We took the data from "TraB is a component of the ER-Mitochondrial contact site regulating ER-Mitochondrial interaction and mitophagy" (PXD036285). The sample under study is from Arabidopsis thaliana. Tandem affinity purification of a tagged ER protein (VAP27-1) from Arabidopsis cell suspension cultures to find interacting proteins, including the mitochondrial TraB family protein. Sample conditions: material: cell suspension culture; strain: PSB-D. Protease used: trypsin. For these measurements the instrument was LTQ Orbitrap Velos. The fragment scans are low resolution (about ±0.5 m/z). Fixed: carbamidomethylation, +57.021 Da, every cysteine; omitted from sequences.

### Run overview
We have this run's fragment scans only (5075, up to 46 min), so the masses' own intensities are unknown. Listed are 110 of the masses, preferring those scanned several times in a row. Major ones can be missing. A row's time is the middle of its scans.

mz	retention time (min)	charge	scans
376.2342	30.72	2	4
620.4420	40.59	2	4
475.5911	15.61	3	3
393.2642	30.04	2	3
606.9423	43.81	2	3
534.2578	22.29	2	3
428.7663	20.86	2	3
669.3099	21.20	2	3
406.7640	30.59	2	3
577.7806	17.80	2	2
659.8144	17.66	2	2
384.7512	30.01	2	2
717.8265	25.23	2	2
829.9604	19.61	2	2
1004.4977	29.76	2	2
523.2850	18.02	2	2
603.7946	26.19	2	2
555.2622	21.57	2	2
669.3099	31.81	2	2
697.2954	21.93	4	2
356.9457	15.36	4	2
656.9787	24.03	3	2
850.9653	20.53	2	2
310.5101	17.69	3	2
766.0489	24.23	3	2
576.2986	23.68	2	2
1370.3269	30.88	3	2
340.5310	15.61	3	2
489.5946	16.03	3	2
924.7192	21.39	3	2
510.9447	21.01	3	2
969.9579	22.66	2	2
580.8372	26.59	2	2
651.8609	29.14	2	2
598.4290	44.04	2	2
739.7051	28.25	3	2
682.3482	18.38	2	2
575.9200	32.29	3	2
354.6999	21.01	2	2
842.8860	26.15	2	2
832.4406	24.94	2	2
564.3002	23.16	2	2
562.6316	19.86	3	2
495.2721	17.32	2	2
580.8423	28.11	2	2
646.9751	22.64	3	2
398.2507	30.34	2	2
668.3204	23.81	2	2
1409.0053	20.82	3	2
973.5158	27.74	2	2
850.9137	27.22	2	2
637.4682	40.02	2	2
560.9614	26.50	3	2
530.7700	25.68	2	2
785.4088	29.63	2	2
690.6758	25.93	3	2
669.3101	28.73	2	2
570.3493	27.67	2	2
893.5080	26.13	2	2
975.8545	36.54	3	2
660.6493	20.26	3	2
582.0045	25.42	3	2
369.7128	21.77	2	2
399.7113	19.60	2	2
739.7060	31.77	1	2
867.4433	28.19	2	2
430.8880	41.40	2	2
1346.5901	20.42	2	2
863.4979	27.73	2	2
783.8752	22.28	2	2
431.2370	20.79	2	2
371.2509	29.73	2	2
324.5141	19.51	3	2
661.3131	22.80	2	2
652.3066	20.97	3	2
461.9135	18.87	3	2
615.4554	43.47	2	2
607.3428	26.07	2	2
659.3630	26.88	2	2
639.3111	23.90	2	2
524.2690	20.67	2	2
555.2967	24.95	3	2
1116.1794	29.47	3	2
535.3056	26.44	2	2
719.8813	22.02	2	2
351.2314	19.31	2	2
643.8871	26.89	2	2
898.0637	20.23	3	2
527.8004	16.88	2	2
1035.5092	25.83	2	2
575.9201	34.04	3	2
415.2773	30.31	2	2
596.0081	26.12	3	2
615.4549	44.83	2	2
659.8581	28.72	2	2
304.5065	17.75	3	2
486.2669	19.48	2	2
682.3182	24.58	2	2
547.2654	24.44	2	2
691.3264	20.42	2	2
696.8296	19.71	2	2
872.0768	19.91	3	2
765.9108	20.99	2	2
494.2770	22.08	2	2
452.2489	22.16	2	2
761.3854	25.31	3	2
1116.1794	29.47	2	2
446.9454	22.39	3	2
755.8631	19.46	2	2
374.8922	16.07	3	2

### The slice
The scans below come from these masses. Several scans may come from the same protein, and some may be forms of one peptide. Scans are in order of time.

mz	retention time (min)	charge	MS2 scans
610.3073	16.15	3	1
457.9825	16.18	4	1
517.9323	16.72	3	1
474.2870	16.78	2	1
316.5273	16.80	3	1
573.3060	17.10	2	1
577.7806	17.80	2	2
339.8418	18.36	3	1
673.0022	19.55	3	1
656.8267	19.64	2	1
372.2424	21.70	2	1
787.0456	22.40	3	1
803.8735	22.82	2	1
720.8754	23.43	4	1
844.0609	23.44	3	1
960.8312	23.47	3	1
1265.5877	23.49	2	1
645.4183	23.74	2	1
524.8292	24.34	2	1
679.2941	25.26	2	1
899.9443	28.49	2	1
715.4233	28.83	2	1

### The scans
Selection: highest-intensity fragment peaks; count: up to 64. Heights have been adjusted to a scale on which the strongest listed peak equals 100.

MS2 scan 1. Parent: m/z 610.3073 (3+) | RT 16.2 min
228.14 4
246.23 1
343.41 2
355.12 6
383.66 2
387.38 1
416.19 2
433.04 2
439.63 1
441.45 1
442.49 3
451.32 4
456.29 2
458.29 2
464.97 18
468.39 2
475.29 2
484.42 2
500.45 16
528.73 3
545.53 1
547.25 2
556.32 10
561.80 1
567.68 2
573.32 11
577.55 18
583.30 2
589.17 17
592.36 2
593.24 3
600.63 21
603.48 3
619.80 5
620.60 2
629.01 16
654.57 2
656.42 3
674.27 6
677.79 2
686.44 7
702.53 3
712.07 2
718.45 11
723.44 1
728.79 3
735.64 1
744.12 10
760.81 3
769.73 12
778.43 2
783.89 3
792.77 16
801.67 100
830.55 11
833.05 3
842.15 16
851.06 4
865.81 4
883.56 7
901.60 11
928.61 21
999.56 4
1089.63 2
First choice: VKDDDEKAPLSM[Oxidation]THVK [0.99]
Source protein: Cytochrome P450 - like protein (CYP706A2, O49652)
Peak identities:
y2: 246.23
b3: 343.41
b8++: 451.32
b4: 458.29
y8++: 464.97
y4: 484.42
y9++: 500.45
b5-NH3 or b10++: 556.32
b5: 573.32
y15+++: 577.55
y11++: 629.01
y12++: 686.44
b6: 702.53
y6: 718.45
y13++: 744.12
b14++ or y14-H2O++: 792.77
y14++: 801.67
b7: 830.55
b15-H2O++: 833.05
b15++: 842.15
b8-H2O: 883.56
b8: 901.60
y8: 928.61
y9: 999.56

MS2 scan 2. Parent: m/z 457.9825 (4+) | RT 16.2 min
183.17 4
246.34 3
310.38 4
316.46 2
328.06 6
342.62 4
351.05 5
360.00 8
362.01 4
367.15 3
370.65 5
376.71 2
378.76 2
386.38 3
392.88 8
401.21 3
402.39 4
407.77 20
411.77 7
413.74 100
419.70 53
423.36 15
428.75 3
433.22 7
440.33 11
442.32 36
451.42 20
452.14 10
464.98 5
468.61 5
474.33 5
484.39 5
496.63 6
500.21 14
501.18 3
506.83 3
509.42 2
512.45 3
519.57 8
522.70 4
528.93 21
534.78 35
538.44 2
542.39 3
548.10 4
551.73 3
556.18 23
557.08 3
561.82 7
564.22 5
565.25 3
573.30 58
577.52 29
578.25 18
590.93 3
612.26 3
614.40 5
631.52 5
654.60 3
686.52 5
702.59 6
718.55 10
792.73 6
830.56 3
The same neutral mass as scan 1, at another charge and at about the same time. The peaks in common include scan 1's b5, b7, b8++, y2, y4, y6, y12++ and y15+++.
First choice: VKDDDEKAPLSM[Oxidation]THVK [0.99]
Source protein: Cytochrome P450 - like protein (CYP706A2, O49652)
Peak identities:
y2: 246.34
y11+++: 419.70
b4-H2O: 440.33
b8-H2O++: 442.32
b8++: 451.42
y4: 484.39
b9++ or y9++: 500.21
b14+++ or y14-H2O+++: 528.93
y14+++: 534.78
b5: 573.30
y15+++: 577.52
y5: 631.52
y12++: 686.52
y6: 718.55
b7: 830.56

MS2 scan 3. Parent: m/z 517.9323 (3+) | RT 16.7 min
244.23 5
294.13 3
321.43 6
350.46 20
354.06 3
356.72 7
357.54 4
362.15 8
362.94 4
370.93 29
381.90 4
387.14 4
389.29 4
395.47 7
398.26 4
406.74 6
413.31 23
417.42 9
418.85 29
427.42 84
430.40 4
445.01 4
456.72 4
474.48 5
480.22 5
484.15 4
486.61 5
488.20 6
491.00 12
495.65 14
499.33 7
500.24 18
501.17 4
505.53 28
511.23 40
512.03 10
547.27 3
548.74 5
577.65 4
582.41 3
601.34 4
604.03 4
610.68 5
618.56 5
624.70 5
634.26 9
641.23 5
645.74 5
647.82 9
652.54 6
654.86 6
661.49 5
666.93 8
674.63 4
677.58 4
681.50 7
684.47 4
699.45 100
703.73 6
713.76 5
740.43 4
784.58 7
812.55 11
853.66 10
First choice: M[Oxidation]KHNNVIPNGHFK [0.95]
Source protein: Large ribosomal subunit protein eL13z (RPL13B, P41127) (or a close relative)
Peak identities:
y2: 294.13
y6++: 350.46
b6++: 370.93
b3: 413.31
b7++: 427.42
b5: 641.23
y6: 699.45
b6: 740.43
y7: 812.55
b7: 853.66

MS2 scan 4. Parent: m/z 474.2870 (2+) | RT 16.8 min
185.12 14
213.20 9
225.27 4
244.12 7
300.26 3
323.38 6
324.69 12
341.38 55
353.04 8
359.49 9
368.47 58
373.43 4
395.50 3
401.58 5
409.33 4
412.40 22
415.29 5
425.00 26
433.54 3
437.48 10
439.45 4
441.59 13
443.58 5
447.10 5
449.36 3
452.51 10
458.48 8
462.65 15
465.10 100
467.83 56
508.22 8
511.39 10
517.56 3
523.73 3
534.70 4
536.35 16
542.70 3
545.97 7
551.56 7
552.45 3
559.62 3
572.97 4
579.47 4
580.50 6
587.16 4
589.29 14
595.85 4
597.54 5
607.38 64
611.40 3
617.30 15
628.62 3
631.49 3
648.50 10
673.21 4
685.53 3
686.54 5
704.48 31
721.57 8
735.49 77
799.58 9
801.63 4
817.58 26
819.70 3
First choice: VLSHVAPPK [0.99]
Source protein: Probable ADP-ribosylation factor GTPase-activating protein AGD9 (AGD9, Q9FIQ0)
Peak identities:
a2: 185.12
b2: 213.20
b3: 300.26
y6++: 324.69
y3: 341.38
y7-H2O++: 359.49
y7++: 368.47
a4: 409.33
y4: 412.40
y8++: 425.00
precursor-H2O++: 465.10
y5: 511.39
b5: 536.35
a6: 579.47
b6: 607.38
y6-NH3: 631.49
y6: 648.50
b7-H2O: 686.54
b7: 704.48
y7: 735.49
b8: 801.63

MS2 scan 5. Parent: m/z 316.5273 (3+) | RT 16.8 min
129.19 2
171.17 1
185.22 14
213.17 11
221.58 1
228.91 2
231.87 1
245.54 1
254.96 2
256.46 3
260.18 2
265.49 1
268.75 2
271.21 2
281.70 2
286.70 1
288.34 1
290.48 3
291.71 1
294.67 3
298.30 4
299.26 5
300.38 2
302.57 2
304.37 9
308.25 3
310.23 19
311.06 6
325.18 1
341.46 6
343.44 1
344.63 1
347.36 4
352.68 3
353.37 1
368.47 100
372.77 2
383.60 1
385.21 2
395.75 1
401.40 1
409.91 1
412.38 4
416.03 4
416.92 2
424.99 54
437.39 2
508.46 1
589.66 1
Same neutral mass as scan 4, at another charge and at about the same time. Shared peaks include scan 4's b2, y3, y4, y7++ and y8++.
First choice: VLSHVAPPK [0.99]
Source protein: Probable ADP-ribosylation factor GTPase-activating protein AGD9 (AGD9, Q9FIQ0)
Peak identities:
a2: 185.22
b2: 213.17
y5++: 256.46
b5++: 268.75
b6++: 304.37
y3: 341.46
y7++: 368.47
y4: 412.38
y8++: 424.99

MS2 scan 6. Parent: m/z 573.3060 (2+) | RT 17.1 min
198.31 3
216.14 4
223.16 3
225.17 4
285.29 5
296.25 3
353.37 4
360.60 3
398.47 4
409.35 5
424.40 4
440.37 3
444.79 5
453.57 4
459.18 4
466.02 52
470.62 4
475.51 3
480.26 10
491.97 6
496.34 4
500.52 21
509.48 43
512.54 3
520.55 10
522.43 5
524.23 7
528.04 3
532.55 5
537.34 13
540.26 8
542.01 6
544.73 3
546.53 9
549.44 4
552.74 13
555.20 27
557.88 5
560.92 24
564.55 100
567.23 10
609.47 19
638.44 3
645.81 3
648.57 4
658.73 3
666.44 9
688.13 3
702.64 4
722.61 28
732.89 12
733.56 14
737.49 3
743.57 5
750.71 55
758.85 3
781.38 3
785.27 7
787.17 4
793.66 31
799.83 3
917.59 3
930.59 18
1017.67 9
First choice: KSHAIEAFSR [0.99]
Source protein: T-complex protein 1 subunit beta (CCT2, Q940P8)
Peak identities:
b2-H2O: 198.31
b2: 216.14
b3: 353.37
y3: 409.35
b4: 424.40
y8++: 466.02
y4: 480.26
y9-H2O++: 500.52
y9++: 509.48
b5-NH3: 520.55
b5: 537.34
precursor-H2O++: 564.55
y5: 609.47
b6-H2O: 648.57
b6: 666.44
y6: 722.61
b7: 737.49
y7: 793.66
y8: 930.59
y9: 1017.67

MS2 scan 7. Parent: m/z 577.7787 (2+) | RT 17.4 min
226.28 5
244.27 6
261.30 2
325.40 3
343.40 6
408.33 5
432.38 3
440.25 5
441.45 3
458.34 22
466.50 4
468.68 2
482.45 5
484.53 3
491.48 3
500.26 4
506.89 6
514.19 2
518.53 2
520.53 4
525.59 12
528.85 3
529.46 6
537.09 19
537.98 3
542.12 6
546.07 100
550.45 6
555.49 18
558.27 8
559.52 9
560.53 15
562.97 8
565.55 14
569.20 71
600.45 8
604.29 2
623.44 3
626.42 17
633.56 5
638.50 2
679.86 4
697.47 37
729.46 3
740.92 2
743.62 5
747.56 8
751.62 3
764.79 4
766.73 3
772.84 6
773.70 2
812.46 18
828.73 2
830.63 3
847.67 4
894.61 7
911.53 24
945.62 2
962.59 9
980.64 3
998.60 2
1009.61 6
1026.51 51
First choice: KDVDAAFM[Oxidation]NK [0.98]
Peak identities:
b2-H2O: 226.28
y2: 261.30
b3-H2O: 325.40
b3: 343.40
y3: 408.33
b4-H2O: 440.25
b4: 458.34
b5: 529.46
y4: 555.49
precursor-H2O++: 569.20
b6: 600.45
y5: 626.42
y6: 697.47
b7-H2O: 729.46
b7: 747.56
y7: 812.46
y8: 911.53
y9-NH3: 1009.61
y9: 1026.51

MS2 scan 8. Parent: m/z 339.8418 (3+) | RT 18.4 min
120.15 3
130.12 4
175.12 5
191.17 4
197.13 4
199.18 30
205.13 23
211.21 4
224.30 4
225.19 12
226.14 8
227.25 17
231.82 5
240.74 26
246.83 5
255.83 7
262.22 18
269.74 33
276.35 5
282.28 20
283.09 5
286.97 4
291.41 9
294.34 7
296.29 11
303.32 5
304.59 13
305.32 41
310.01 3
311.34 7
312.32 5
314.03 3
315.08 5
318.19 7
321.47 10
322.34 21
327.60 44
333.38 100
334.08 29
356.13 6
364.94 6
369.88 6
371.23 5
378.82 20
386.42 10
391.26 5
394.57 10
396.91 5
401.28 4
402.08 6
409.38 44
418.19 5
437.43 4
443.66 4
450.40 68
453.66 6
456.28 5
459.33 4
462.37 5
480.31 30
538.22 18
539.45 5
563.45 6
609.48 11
Compared with scan 6, the neutral mass is about 128.09 Da lighter. Shared peaks include scan 6's y4. Moved by the same mass: that scan's b3 to 225.19 (b2 here), b4 to 296.29 (b3 here).
First choice: SHAIEAFSR [0.99]
Source protein: T-complex protein 1 subunit beta (CCT2, Q940P8)
Peak identities:
imm(F): 120.15
b4++ or y3++: 205.13
b2: 225.19
y4++: 240.74
y2: 262.22
b5++: 269.74
b3: 296.29
y5++ or b6++: 305.32
precursor-H2O+++: 334.08
b7++: 378.82
y3 or b4: 409.38
y4: 480.31
y5 or b6: 609.48

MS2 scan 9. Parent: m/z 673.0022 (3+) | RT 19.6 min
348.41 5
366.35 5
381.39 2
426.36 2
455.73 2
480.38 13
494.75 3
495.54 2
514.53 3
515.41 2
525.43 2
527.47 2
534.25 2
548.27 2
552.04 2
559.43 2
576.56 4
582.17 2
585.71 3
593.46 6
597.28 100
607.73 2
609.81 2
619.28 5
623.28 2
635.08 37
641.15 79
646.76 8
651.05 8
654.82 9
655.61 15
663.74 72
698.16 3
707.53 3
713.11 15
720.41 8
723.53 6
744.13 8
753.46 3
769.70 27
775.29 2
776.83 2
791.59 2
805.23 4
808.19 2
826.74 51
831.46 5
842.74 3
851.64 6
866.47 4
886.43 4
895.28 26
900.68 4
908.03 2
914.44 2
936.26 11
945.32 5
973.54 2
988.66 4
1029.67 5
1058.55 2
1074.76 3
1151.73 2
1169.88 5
First choice: DIHNICIYHKQDVYAK [0.99]
Source protein: C2 domain-containing protein (C24_LOCUS4050, A0A5S9WQJ5)
Peak identities:
b3: 366.35
y3: 381.39
y4 or b4: 480.38
b5: 593.46
y14+++: 597.28
y15+++: 635.08
y11++: 713.11
y6: 723.53
b6: 753.46
y12++ or b12++: 769.70
y13++: 826.74
y7: 851.64
b7: 866.47
y14++: 895.28
b14++: 900.68
b15++: 936.26
y8: 988.66
b8: 1029.67
y9: 1151.73

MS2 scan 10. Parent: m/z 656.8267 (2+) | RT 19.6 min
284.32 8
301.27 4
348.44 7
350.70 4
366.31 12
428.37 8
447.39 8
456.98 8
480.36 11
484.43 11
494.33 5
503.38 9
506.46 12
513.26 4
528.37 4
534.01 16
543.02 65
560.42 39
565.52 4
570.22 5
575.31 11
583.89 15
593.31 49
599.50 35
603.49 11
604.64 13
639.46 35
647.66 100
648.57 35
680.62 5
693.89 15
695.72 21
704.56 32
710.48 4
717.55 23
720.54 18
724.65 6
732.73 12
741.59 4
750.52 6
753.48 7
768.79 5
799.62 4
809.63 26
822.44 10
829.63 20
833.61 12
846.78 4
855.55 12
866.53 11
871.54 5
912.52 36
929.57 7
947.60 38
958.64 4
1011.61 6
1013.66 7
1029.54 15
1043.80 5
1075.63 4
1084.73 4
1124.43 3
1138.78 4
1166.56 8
Compared with scan 9, the neutral mass is about 704.35 Da lighter. Recurring here: that scan's b3, b5, b6, b7 and b8. Shifted by that mass, divided by the ion's charge: scan 9's b15++ to 583.89 (b9++ here), y8 to 284.32 (y2 here), y9 to 447.39 (y3 here), y14++ to 543.02 (y8++ here).
First choice: DIHNICIYHK [0.99]
Source protein: C2 domain-containing protein (C24_LOCUS4050, A0A5S9WQJ5)
Peak identities:
y2: 284.32
b3: 366.31
y3: 447.39
b4: 480.36
y8++: 543.02
y4: 560.42
a5: 565.52
b5-H2O: 575.31
b9++: 583.89
b5: 593.31
y9++: 599.50
precursor-H2O++: 647.66
y5: 720.54
b6: 753.48
y6: 833.61
b7: 866.53
y7-H2O: 929.57
y7: 947.60
b8-H2O: 1011.61
b8: 1029.54
y8: 1084.73
b9: 1166.56

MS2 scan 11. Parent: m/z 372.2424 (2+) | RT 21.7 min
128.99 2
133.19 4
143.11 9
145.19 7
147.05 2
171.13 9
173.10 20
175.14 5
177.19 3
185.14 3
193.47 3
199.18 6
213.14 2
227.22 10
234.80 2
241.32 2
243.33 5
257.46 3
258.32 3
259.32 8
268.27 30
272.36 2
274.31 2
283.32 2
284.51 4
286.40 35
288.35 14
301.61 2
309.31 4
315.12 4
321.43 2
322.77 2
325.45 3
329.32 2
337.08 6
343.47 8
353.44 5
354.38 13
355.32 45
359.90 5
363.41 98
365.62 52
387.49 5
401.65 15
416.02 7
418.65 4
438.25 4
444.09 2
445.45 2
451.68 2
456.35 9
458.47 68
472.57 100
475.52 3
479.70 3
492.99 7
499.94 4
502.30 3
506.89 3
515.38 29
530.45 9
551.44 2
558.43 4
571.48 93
First choice: ATVALLR [0.98]
Source protein: Iron-sulfur protein required for NADH dehydrogenase, mitochondrial (INDH, O49472)
Peak identities:
a2: 145.19
b2: 173.10
y1: 175.14
b3: 272.36
y5++: 286.40
y2: 288.35
b4: 343.47
precursor-H2O++: 363.41
y3: 401.65
b5: 456.35
y4: 472.57
b6-H2O: 551.44
y5: 571.48

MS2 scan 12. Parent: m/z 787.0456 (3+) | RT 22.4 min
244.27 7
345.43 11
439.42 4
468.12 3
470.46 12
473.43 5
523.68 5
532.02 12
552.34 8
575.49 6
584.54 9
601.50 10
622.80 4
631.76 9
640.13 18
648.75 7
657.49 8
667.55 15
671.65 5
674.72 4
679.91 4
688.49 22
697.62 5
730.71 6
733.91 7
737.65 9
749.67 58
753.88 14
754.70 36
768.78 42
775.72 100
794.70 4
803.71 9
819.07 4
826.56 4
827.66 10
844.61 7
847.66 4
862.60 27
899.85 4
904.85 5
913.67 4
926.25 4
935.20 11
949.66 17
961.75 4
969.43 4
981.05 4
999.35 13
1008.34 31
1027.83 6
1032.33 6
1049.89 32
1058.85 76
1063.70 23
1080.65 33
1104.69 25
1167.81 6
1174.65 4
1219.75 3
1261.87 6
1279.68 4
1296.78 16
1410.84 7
First choice: LPLDIDSPTQSENSSSSQQTPK [0.99]
Source protein: C2 domain-containing protein (C24_LOCUS4050, A0A5S9WQJ5)
Peak identities:
y2: 244.27
y3: 345.43
b4: 439.42
y4: 473.43
b11-H2O++: 575.49
b11++ or y5-NH3: 584.54
y5: 601.50
b12-H2O++: 640.13
b6: 667.55
y6: 688.49
b14++: 749.67
b7 or y14++: 754.70
y7: 775.72
y15-H2O++: 794.70
y15++: 803.71
b16-H2O++: 827.66
y8-H2O: 844.61
y8: 862.60
y17++: 904.85
b18-H2O++: 935.20
y9: 949.66
b19-H2O++: 999.35
b19++: 1008.34
b20-H2O++: 1049.89
b20++: 1058.85
y10: 1063.70
b10: 1080.65
b11: 1167.81
y12: 1279.68
b12: 1296.78
b13: 1410.84

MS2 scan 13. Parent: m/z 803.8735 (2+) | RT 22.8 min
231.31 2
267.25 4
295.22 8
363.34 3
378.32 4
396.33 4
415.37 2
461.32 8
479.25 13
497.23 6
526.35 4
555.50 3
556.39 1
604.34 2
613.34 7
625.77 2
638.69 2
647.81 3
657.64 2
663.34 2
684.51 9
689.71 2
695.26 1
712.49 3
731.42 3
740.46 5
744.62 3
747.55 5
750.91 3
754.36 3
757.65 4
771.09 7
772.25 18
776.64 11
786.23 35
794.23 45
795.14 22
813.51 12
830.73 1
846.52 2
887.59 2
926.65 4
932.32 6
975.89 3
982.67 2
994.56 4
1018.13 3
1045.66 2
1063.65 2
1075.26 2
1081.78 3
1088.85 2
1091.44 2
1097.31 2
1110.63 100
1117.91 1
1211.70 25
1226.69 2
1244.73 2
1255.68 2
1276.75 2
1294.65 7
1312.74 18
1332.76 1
First choice: M[Oxidation]FTTPSLEASYSTR [0.99]
Source protein: Cytochrome P450 - like protein (CYP706A2, O49652)
Peak identities:
a2: 267.25
b2: 295.22
y3: 363.34
b3-H2O: 378.32
b3: 396.33
b4-H2O: 479.25
b4: 497.23
y4: 526.35
y5: 613.34
b6-H2O: 663.34
y6: 684.51
y7: 813.51
y8: 926.65
b9: 994.56
y10: 1110.63
y11: 1211.70
b11-H2O: 1226.69
b11: 1244.73
y12-H2O: 1294.65
y12: 1312.74

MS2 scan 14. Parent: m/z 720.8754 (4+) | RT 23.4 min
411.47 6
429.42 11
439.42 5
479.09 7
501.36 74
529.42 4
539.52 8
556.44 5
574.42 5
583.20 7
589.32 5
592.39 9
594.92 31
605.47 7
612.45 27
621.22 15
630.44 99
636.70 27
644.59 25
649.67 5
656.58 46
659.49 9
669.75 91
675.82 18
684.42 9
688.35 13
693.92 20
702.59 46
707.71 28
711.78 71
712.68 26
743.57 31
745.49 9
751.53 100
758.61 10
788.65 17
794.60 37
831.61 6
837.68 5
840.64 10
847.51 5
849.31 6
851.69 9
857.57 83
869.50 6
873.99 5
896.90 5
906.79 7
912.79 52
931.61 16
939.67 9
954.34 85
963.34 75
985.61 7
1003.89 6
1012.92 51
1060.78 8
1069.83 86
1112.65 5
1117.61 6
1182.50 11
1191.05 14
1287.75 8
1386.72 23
First choice: NGDLDKTDEEAVVKPVLTVNIEPEQK [0.90]
Source protein: C2 domain-containing protein (C24_LOCUS4050, A0A5S9WQJ5)
Peak identities:
y7++: 429.42
y8++: 479.09
y4: 501.36
y9++: 529.42
b11++: 594.92
y5-H2O: 612.45
y5: 630.44
b12++: 644.59
b19+++: 675.82
b13++: 693.92
y6: 743.57
b21+++: 751.53
y7: 857.57
b17++: 912.79
y8-NH3: 939.67
b18-H2O++: 954.34
b18++: 963.34
b19++: 1012.92
b20++: 1069.83
b10: 1117.61
b22++: 1191.05
b12: 1287.75
b13: 1386.72

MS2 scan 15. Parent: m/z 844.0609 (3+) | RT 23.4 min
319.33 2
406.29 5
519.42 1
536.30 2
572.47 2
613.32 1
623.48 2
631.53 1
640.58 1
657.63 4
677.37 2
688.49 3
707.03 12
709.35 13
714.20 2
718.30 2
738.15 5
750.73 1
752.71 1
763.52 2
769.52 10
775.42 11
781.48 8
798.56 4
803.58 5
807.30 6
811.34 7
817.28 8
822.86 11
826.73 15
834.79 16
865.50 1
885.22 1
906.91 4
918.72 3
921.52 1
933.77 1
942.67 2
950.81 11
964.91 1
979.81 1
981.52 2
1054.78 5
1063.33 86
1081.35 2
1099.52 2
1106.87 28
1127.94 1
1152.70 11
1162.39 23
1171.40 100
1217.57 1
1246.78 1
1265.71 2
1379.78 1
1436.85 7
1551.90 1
First choice: [Acetyl]-M[Oxidation]ESPQSEASIVNGSIHLNGSGETK [0.90]
Source protein: C2 domain-containing protein (C24_LOCUS4050, A0A5S9WQJ5)
Peak identities:
b3: 406.29
y14++: 707.03
y21+++: 709.35
y23-H2O+++ or y23-NH3+++: 775.42
y23+++: 781.48
y16++: 807.30
y18++: 906.91
y19++: 950.81
y21++: 1063.33
y22++: 1106.87
y23-H2O++ or y23-NH3++: 1162.39
y23++: 1171.40

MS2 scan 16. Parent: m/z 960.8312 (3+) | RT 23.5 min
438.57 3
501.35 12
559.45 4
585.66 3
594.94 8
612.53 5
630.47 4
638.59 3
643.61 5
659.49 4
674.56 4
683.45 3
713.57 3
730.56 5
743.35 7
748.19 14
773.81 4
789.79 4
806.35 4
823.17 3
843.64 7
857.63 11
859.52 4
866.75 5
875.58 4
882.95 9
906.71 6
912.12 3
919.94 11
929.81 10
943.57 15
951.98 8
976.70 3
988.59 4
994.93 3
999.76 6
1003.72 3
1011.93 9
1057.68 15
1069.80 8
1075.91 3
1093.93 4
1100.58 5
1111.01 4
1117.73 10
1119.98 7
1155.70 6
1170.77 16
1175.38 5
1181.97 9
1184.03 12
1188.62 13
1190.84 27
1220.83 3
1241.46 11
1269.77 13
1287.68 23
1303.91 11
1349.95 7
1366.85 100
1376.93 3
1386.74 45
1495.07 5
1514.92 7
The same neutral mass as scan 14, at another charge and at about the same time. Shared peaks include scan 14's b11++, b12, b13, b20++, b22++, y4, y5 and y7.
First choice: NGDLDKTDEEAVVKPVLTVNIEPEQK [0.99]
Source protein: C2 domain-containing protein (C24_LOCUS4050, A0A5S9WQJ5)
Peak identities:
y4: 501.35
b11++: 594.94
y5: 630.47
y13++: 748.19
y7: 857.63
b8: 859.52
y16++: 882.95
b9: 988.59
y18++: 1011.93
y9: 1057.68
b20++: 1069.80
b10-NH3: 1100.58
y10: 1170.77
b22-H2O++: 1181.97
y21++: 1184.03
b11: 1188.62
b22++: 1190.84
y22++: 1241.46
y11: 1269.77
b12: 1287.68
b24++: 1303.91
y12: 1366.85
b13: 1386.74
y13: 1495.07
b14: 1514.92

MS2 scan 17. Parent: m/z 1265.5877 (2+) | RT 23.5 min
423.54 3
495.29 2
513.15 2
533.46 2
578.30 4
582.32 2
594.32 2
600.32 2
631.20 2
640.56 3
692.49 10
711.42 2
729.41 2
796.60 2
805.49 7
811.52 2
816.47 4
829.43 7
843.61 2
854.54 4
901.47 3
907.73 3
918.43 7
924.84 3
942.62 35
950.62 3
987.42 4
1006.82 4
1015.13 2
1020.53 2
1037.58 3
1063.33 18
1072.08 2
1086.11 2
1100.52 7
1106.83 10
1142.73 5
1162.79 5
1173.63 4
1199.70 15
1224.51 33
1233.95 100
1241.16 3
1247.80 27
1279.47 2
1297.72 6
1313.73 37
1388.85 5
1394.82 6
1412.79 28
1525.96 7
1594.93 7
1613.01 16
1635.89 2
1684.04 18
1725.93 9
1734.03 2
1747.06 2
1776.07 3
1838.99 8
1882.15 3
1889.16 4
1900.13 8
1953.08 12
Same neutral mass as scan 15, at another charge and at about the same time. Recurring here: that scan's y19++, y21++ and y22++.
First choice: [Acetyl]-M[Oxidation]ESPQSEASIVNGSIHLNGSGETK [0.99]
Source protein: C2 domain-containing protein (C24_LOCUS4050, A0A5S9WQJ5)
Peak identities:
y6: 578.30
y7: 692.49
y8: 805.49
b7-H2O: 829.43
b8-NH3: 901.47
b8: 918.43
y9: 942.62
y19++: 950.62
b9-H2O: 987.42
y21++: 1063.33
b10-H2O: 1100.52
y22++: 1106.83
y11: 1142.73
y12 or b11-H2O: 1199.70
y13: 1313.73
b13: 1388.85
y14-H2O: 1394.82
y14: 1412.79
y15: 1525.96
y16-H2O: 1594.93
y16: 1613.01
y17: 1684.04
b16: 1725.93
b17: 1838.99
y19-H2O: 1882.15
y19: 1900.13
b18: 1953.08

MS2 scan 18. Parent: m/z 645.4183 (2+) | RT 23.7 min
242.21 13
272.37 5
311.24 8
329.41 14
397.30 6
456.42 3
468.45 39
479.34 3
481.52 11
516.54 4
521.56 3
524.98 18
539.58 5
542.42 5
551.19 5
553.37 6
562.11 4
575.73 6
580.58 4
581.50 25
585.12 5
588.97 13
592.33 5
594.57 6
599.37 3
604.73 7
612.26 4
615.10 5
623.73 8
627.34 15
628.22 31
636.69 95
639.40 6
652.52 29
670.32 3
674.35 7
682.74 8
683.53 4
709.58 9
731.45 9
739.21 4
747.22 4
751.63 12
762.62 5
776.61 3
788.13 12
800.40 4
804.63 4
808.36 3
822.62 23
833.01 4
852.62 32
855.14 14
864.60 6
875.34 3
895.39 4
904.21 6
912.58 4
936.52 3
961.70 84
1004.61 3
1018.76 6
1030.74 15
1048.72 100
First choice: LKSPLVAIPVPR [0.95]
Source protein: Cytochrome P450 - like protein (CYP706A2, O49652)
Peak identities:
b2: 242.21
y2: 272.37
b3-H2O: 311.24
b3: 329.41
y4: 468.45
y9++: 481.52
b5-H2O: 521.56
y10++: 524.98
b5: 539.58
y5: 581.50
y11++: 588.97
precursor-H2O++: 636.69
y6: 652.52
b7: 709.58
y7: 751.63
b8-H2O: 804.63
b8: 822.62
y8: 864.60
y9: 961.70
b10: 1018.76
y10-H2O: 1030.74
y10: 1048.72

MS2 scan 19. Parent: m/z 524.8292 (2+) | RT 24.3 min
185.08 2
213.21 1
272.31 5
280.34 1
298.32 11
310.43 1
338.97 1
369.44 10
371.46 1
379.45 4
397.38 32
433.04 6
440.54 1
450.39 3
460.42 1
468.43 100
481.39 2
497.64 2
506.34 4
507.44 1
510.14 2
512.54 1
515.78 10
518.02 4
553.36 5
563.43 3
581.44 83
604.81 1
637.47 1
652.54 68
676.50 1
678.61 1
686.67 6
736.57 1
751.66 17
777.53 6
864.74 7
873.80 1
Relative to scan 18, the neutral mass is about 241.18 Da lighter. The peaks in common include scan 18's y2, y5, y6, y7, y8 and y9++. Shifted by that mass: scan 18's b5 to 298.32 (b3 here), b10 to 777.53 (b8 here).
First choice: SPLVAIPVPR [0.95]
Source protein: Cytochrome P450 - like protein (CYP706A2, O49652)
Peak identities:
y2: 272.31
b3: 298.32
a4: 369.44
b4-H2O: 379.45
b4: 397.38
y8++: 433.04
y4 or b5: 468.43
y9++: 481.39
precursor-H2O++: 515.78
y5: 581.44
y6: 652.54
y7: 751.66
b8: 777.53
y8: 864.74

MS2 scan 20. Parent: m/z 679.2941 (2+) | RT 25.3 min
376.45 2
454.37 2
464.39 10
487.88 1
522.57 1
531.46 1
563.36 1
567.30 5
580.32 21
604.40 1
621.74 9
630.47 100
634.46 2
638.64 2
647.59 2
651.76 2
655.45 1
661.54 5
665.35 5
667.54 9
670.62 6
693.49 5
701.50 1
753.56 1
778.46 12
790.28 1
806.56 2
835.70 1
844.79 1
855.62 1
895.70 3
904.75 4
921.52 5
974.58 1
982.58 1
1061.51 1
First choice: YNCQVLCMNR [0.60]
Source protein: Glutamine-dependent NAD(+) synthetase (At1g55090, Q9C723), if the peptide is right
Peak identities:
y4: 580.32
b5: 665.35
precursor-H2O++: 670.62
y5: 693.49
b6: 778.46
b7-NH3: 921.52

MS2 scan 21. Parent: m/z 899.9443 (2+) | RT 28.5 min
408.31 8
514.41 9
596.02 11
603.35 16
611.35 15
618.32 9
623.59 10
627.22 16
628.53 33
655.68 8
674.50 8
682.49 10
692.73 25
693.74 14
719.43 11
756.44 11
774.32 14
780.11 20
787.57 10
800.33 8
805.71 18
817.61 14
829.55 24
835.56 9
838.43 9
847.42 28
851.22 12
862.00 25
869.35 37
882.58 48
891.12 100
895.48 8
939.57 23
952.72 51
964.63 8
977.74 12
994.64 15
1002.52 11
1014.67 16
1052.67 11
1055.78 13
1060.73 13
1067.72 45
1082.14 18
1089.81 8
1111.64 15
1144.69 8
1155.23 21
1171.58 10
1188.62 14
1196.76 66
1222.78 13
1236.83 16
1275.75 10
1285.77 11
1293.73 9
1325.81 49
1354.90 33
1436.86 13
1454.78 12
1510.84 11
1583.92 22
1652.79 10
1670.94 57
First choice: KSEEEEDFLQYLLR [0.99]
Source protein: Cytochrome P450 - like protein (CYP706A2, O49652)
Peak identities:
b5: 603.35
y5-H2O: 674.50
b12++: 756.44
y6-H2O: 787.57
y6: 805.71
b7-H2O: 829.55
b7: 847.42
precursor-H2O++: 891.12
y7: 952.72
b8: 994.64
y8: 1067.72
b9-H2O: 1089.81
y9: 1196.76
y10: 1325.81
y11-H2O: 1436.86
y11: 1454.78
y12: 1583.92
y13: 1670.94

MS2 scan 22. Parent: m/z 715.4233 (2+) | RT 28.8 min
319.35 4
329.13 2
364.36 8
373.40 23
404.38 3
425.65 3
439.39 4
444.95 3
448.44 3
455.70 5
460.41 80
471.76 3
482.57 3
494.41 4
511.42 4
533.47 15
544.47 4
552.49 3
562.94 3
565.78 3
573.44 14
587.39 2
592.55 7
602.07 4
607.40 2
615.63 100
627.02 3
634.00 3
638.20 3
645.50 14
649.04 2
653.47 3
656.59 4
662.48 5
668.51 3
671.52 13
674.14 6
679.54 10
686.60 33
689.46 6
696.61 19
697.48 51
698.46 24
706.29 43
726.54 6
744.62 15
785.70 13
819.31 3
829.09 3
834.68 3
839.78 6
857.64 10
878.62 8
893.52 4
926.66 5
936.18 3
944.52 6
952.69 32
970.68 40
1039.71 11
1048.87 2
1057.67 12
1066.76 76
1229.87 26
First choice: no peptide assigned

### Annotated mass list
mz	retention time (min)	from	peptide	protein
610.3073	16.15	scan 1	VKDDDEKAPLSM[Oxidation]THVK	CYP706A2
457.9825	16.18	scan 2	VKDDDEKAPLSM[Oxidation]THVK	CYP706A2
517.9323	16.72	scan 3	M[Oxidation]KHNNVIPNGHFK	RPL13B (or a close relative)
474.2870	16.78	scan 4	VLSHVAPPK	AGD9
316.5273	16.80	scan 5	VLSHVAPPK	AGD9
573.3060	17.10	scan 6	KSHAIEAFSR	CCT2
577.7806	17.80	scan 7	KDVDAAFM[Oxidation]NK	-
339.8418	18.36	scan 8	SHAIEAFSR	CCT2
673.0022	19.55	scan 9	DIHNICIYHKQDVYAK	C2 domain-containing protein (A0A5S9WQJ5)
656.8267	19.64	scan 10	DIHNICIYHK	C2 domain-containing protein (A0A5S9WQJ5)
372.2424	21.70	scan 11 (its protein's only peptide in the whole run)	ATVALLR	INDH (rests on one peptide)
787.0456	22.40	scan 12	LPLDIDSPTQSENSSSSQQTPK	C2 domain-containing protein (A0A5S9WQJ5)
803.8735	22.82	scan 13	M[Oxidation]FTTPSLEASYSTR	CYP706A2
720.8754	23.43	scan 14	NGDLDKTDEEAVVKPVLTVNIEPEQK	C2 domain-containing protein (A0A5S9WQJ5)
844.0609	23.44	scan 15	[Acetyl]-M[Oxidation]ESPQSEASIVNGSIHLNGSGETK	C2 domain-containing protein (A0A5S9WQJ5)
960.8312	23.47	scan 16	NGDLDKTDEEAVVKPVLTVNIEPEQK	C2 domain-containing protein (A0A5S9WQJ5)
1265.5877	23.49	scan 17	[Acetyl]-M[Oxidation]ESPQSEASIVNGSIHLNGSGETK	C2 domain-containing protein (A0A5S9WQJ5)
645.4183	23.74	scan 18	LKSPLVAIPVPR	CYP706A2
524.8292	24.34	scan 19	SPLVAIPVPR	CYP706A2
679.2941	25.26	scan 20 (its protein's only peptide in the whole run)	YNCQVLCMNR (uncertain)	At1g55090, if the peptide is right (rests on one peptide)
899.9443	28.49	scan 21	KSEEEEDFLQYLLR	CYP706A2
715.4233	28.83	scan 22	unlabelled	-

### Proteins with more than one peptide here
- Scans 1, 2, 13, 18, 19 and 21: 5 peptides of Cytochrome P450 - like protein (CYP706A2, O49652). These scans cover residues 157-170, 286-315 and 506-517 of its 526 residues.
- Scans 6 and 8: 2 peptides of T-complex protein 1 subunit beta (CCT2, Q940P8). These scans cover residues 427-436 of its 527 residues.
- Scans 9, 10, 12, 14, 15, 16 and 17: 5 peptides of C2 domain-containing protein (C24_LOCUS4050, A0A5S9WQJ5). These scans cover residues 1-24, 50-65, 302-327 and 353-374 of its 388 residues.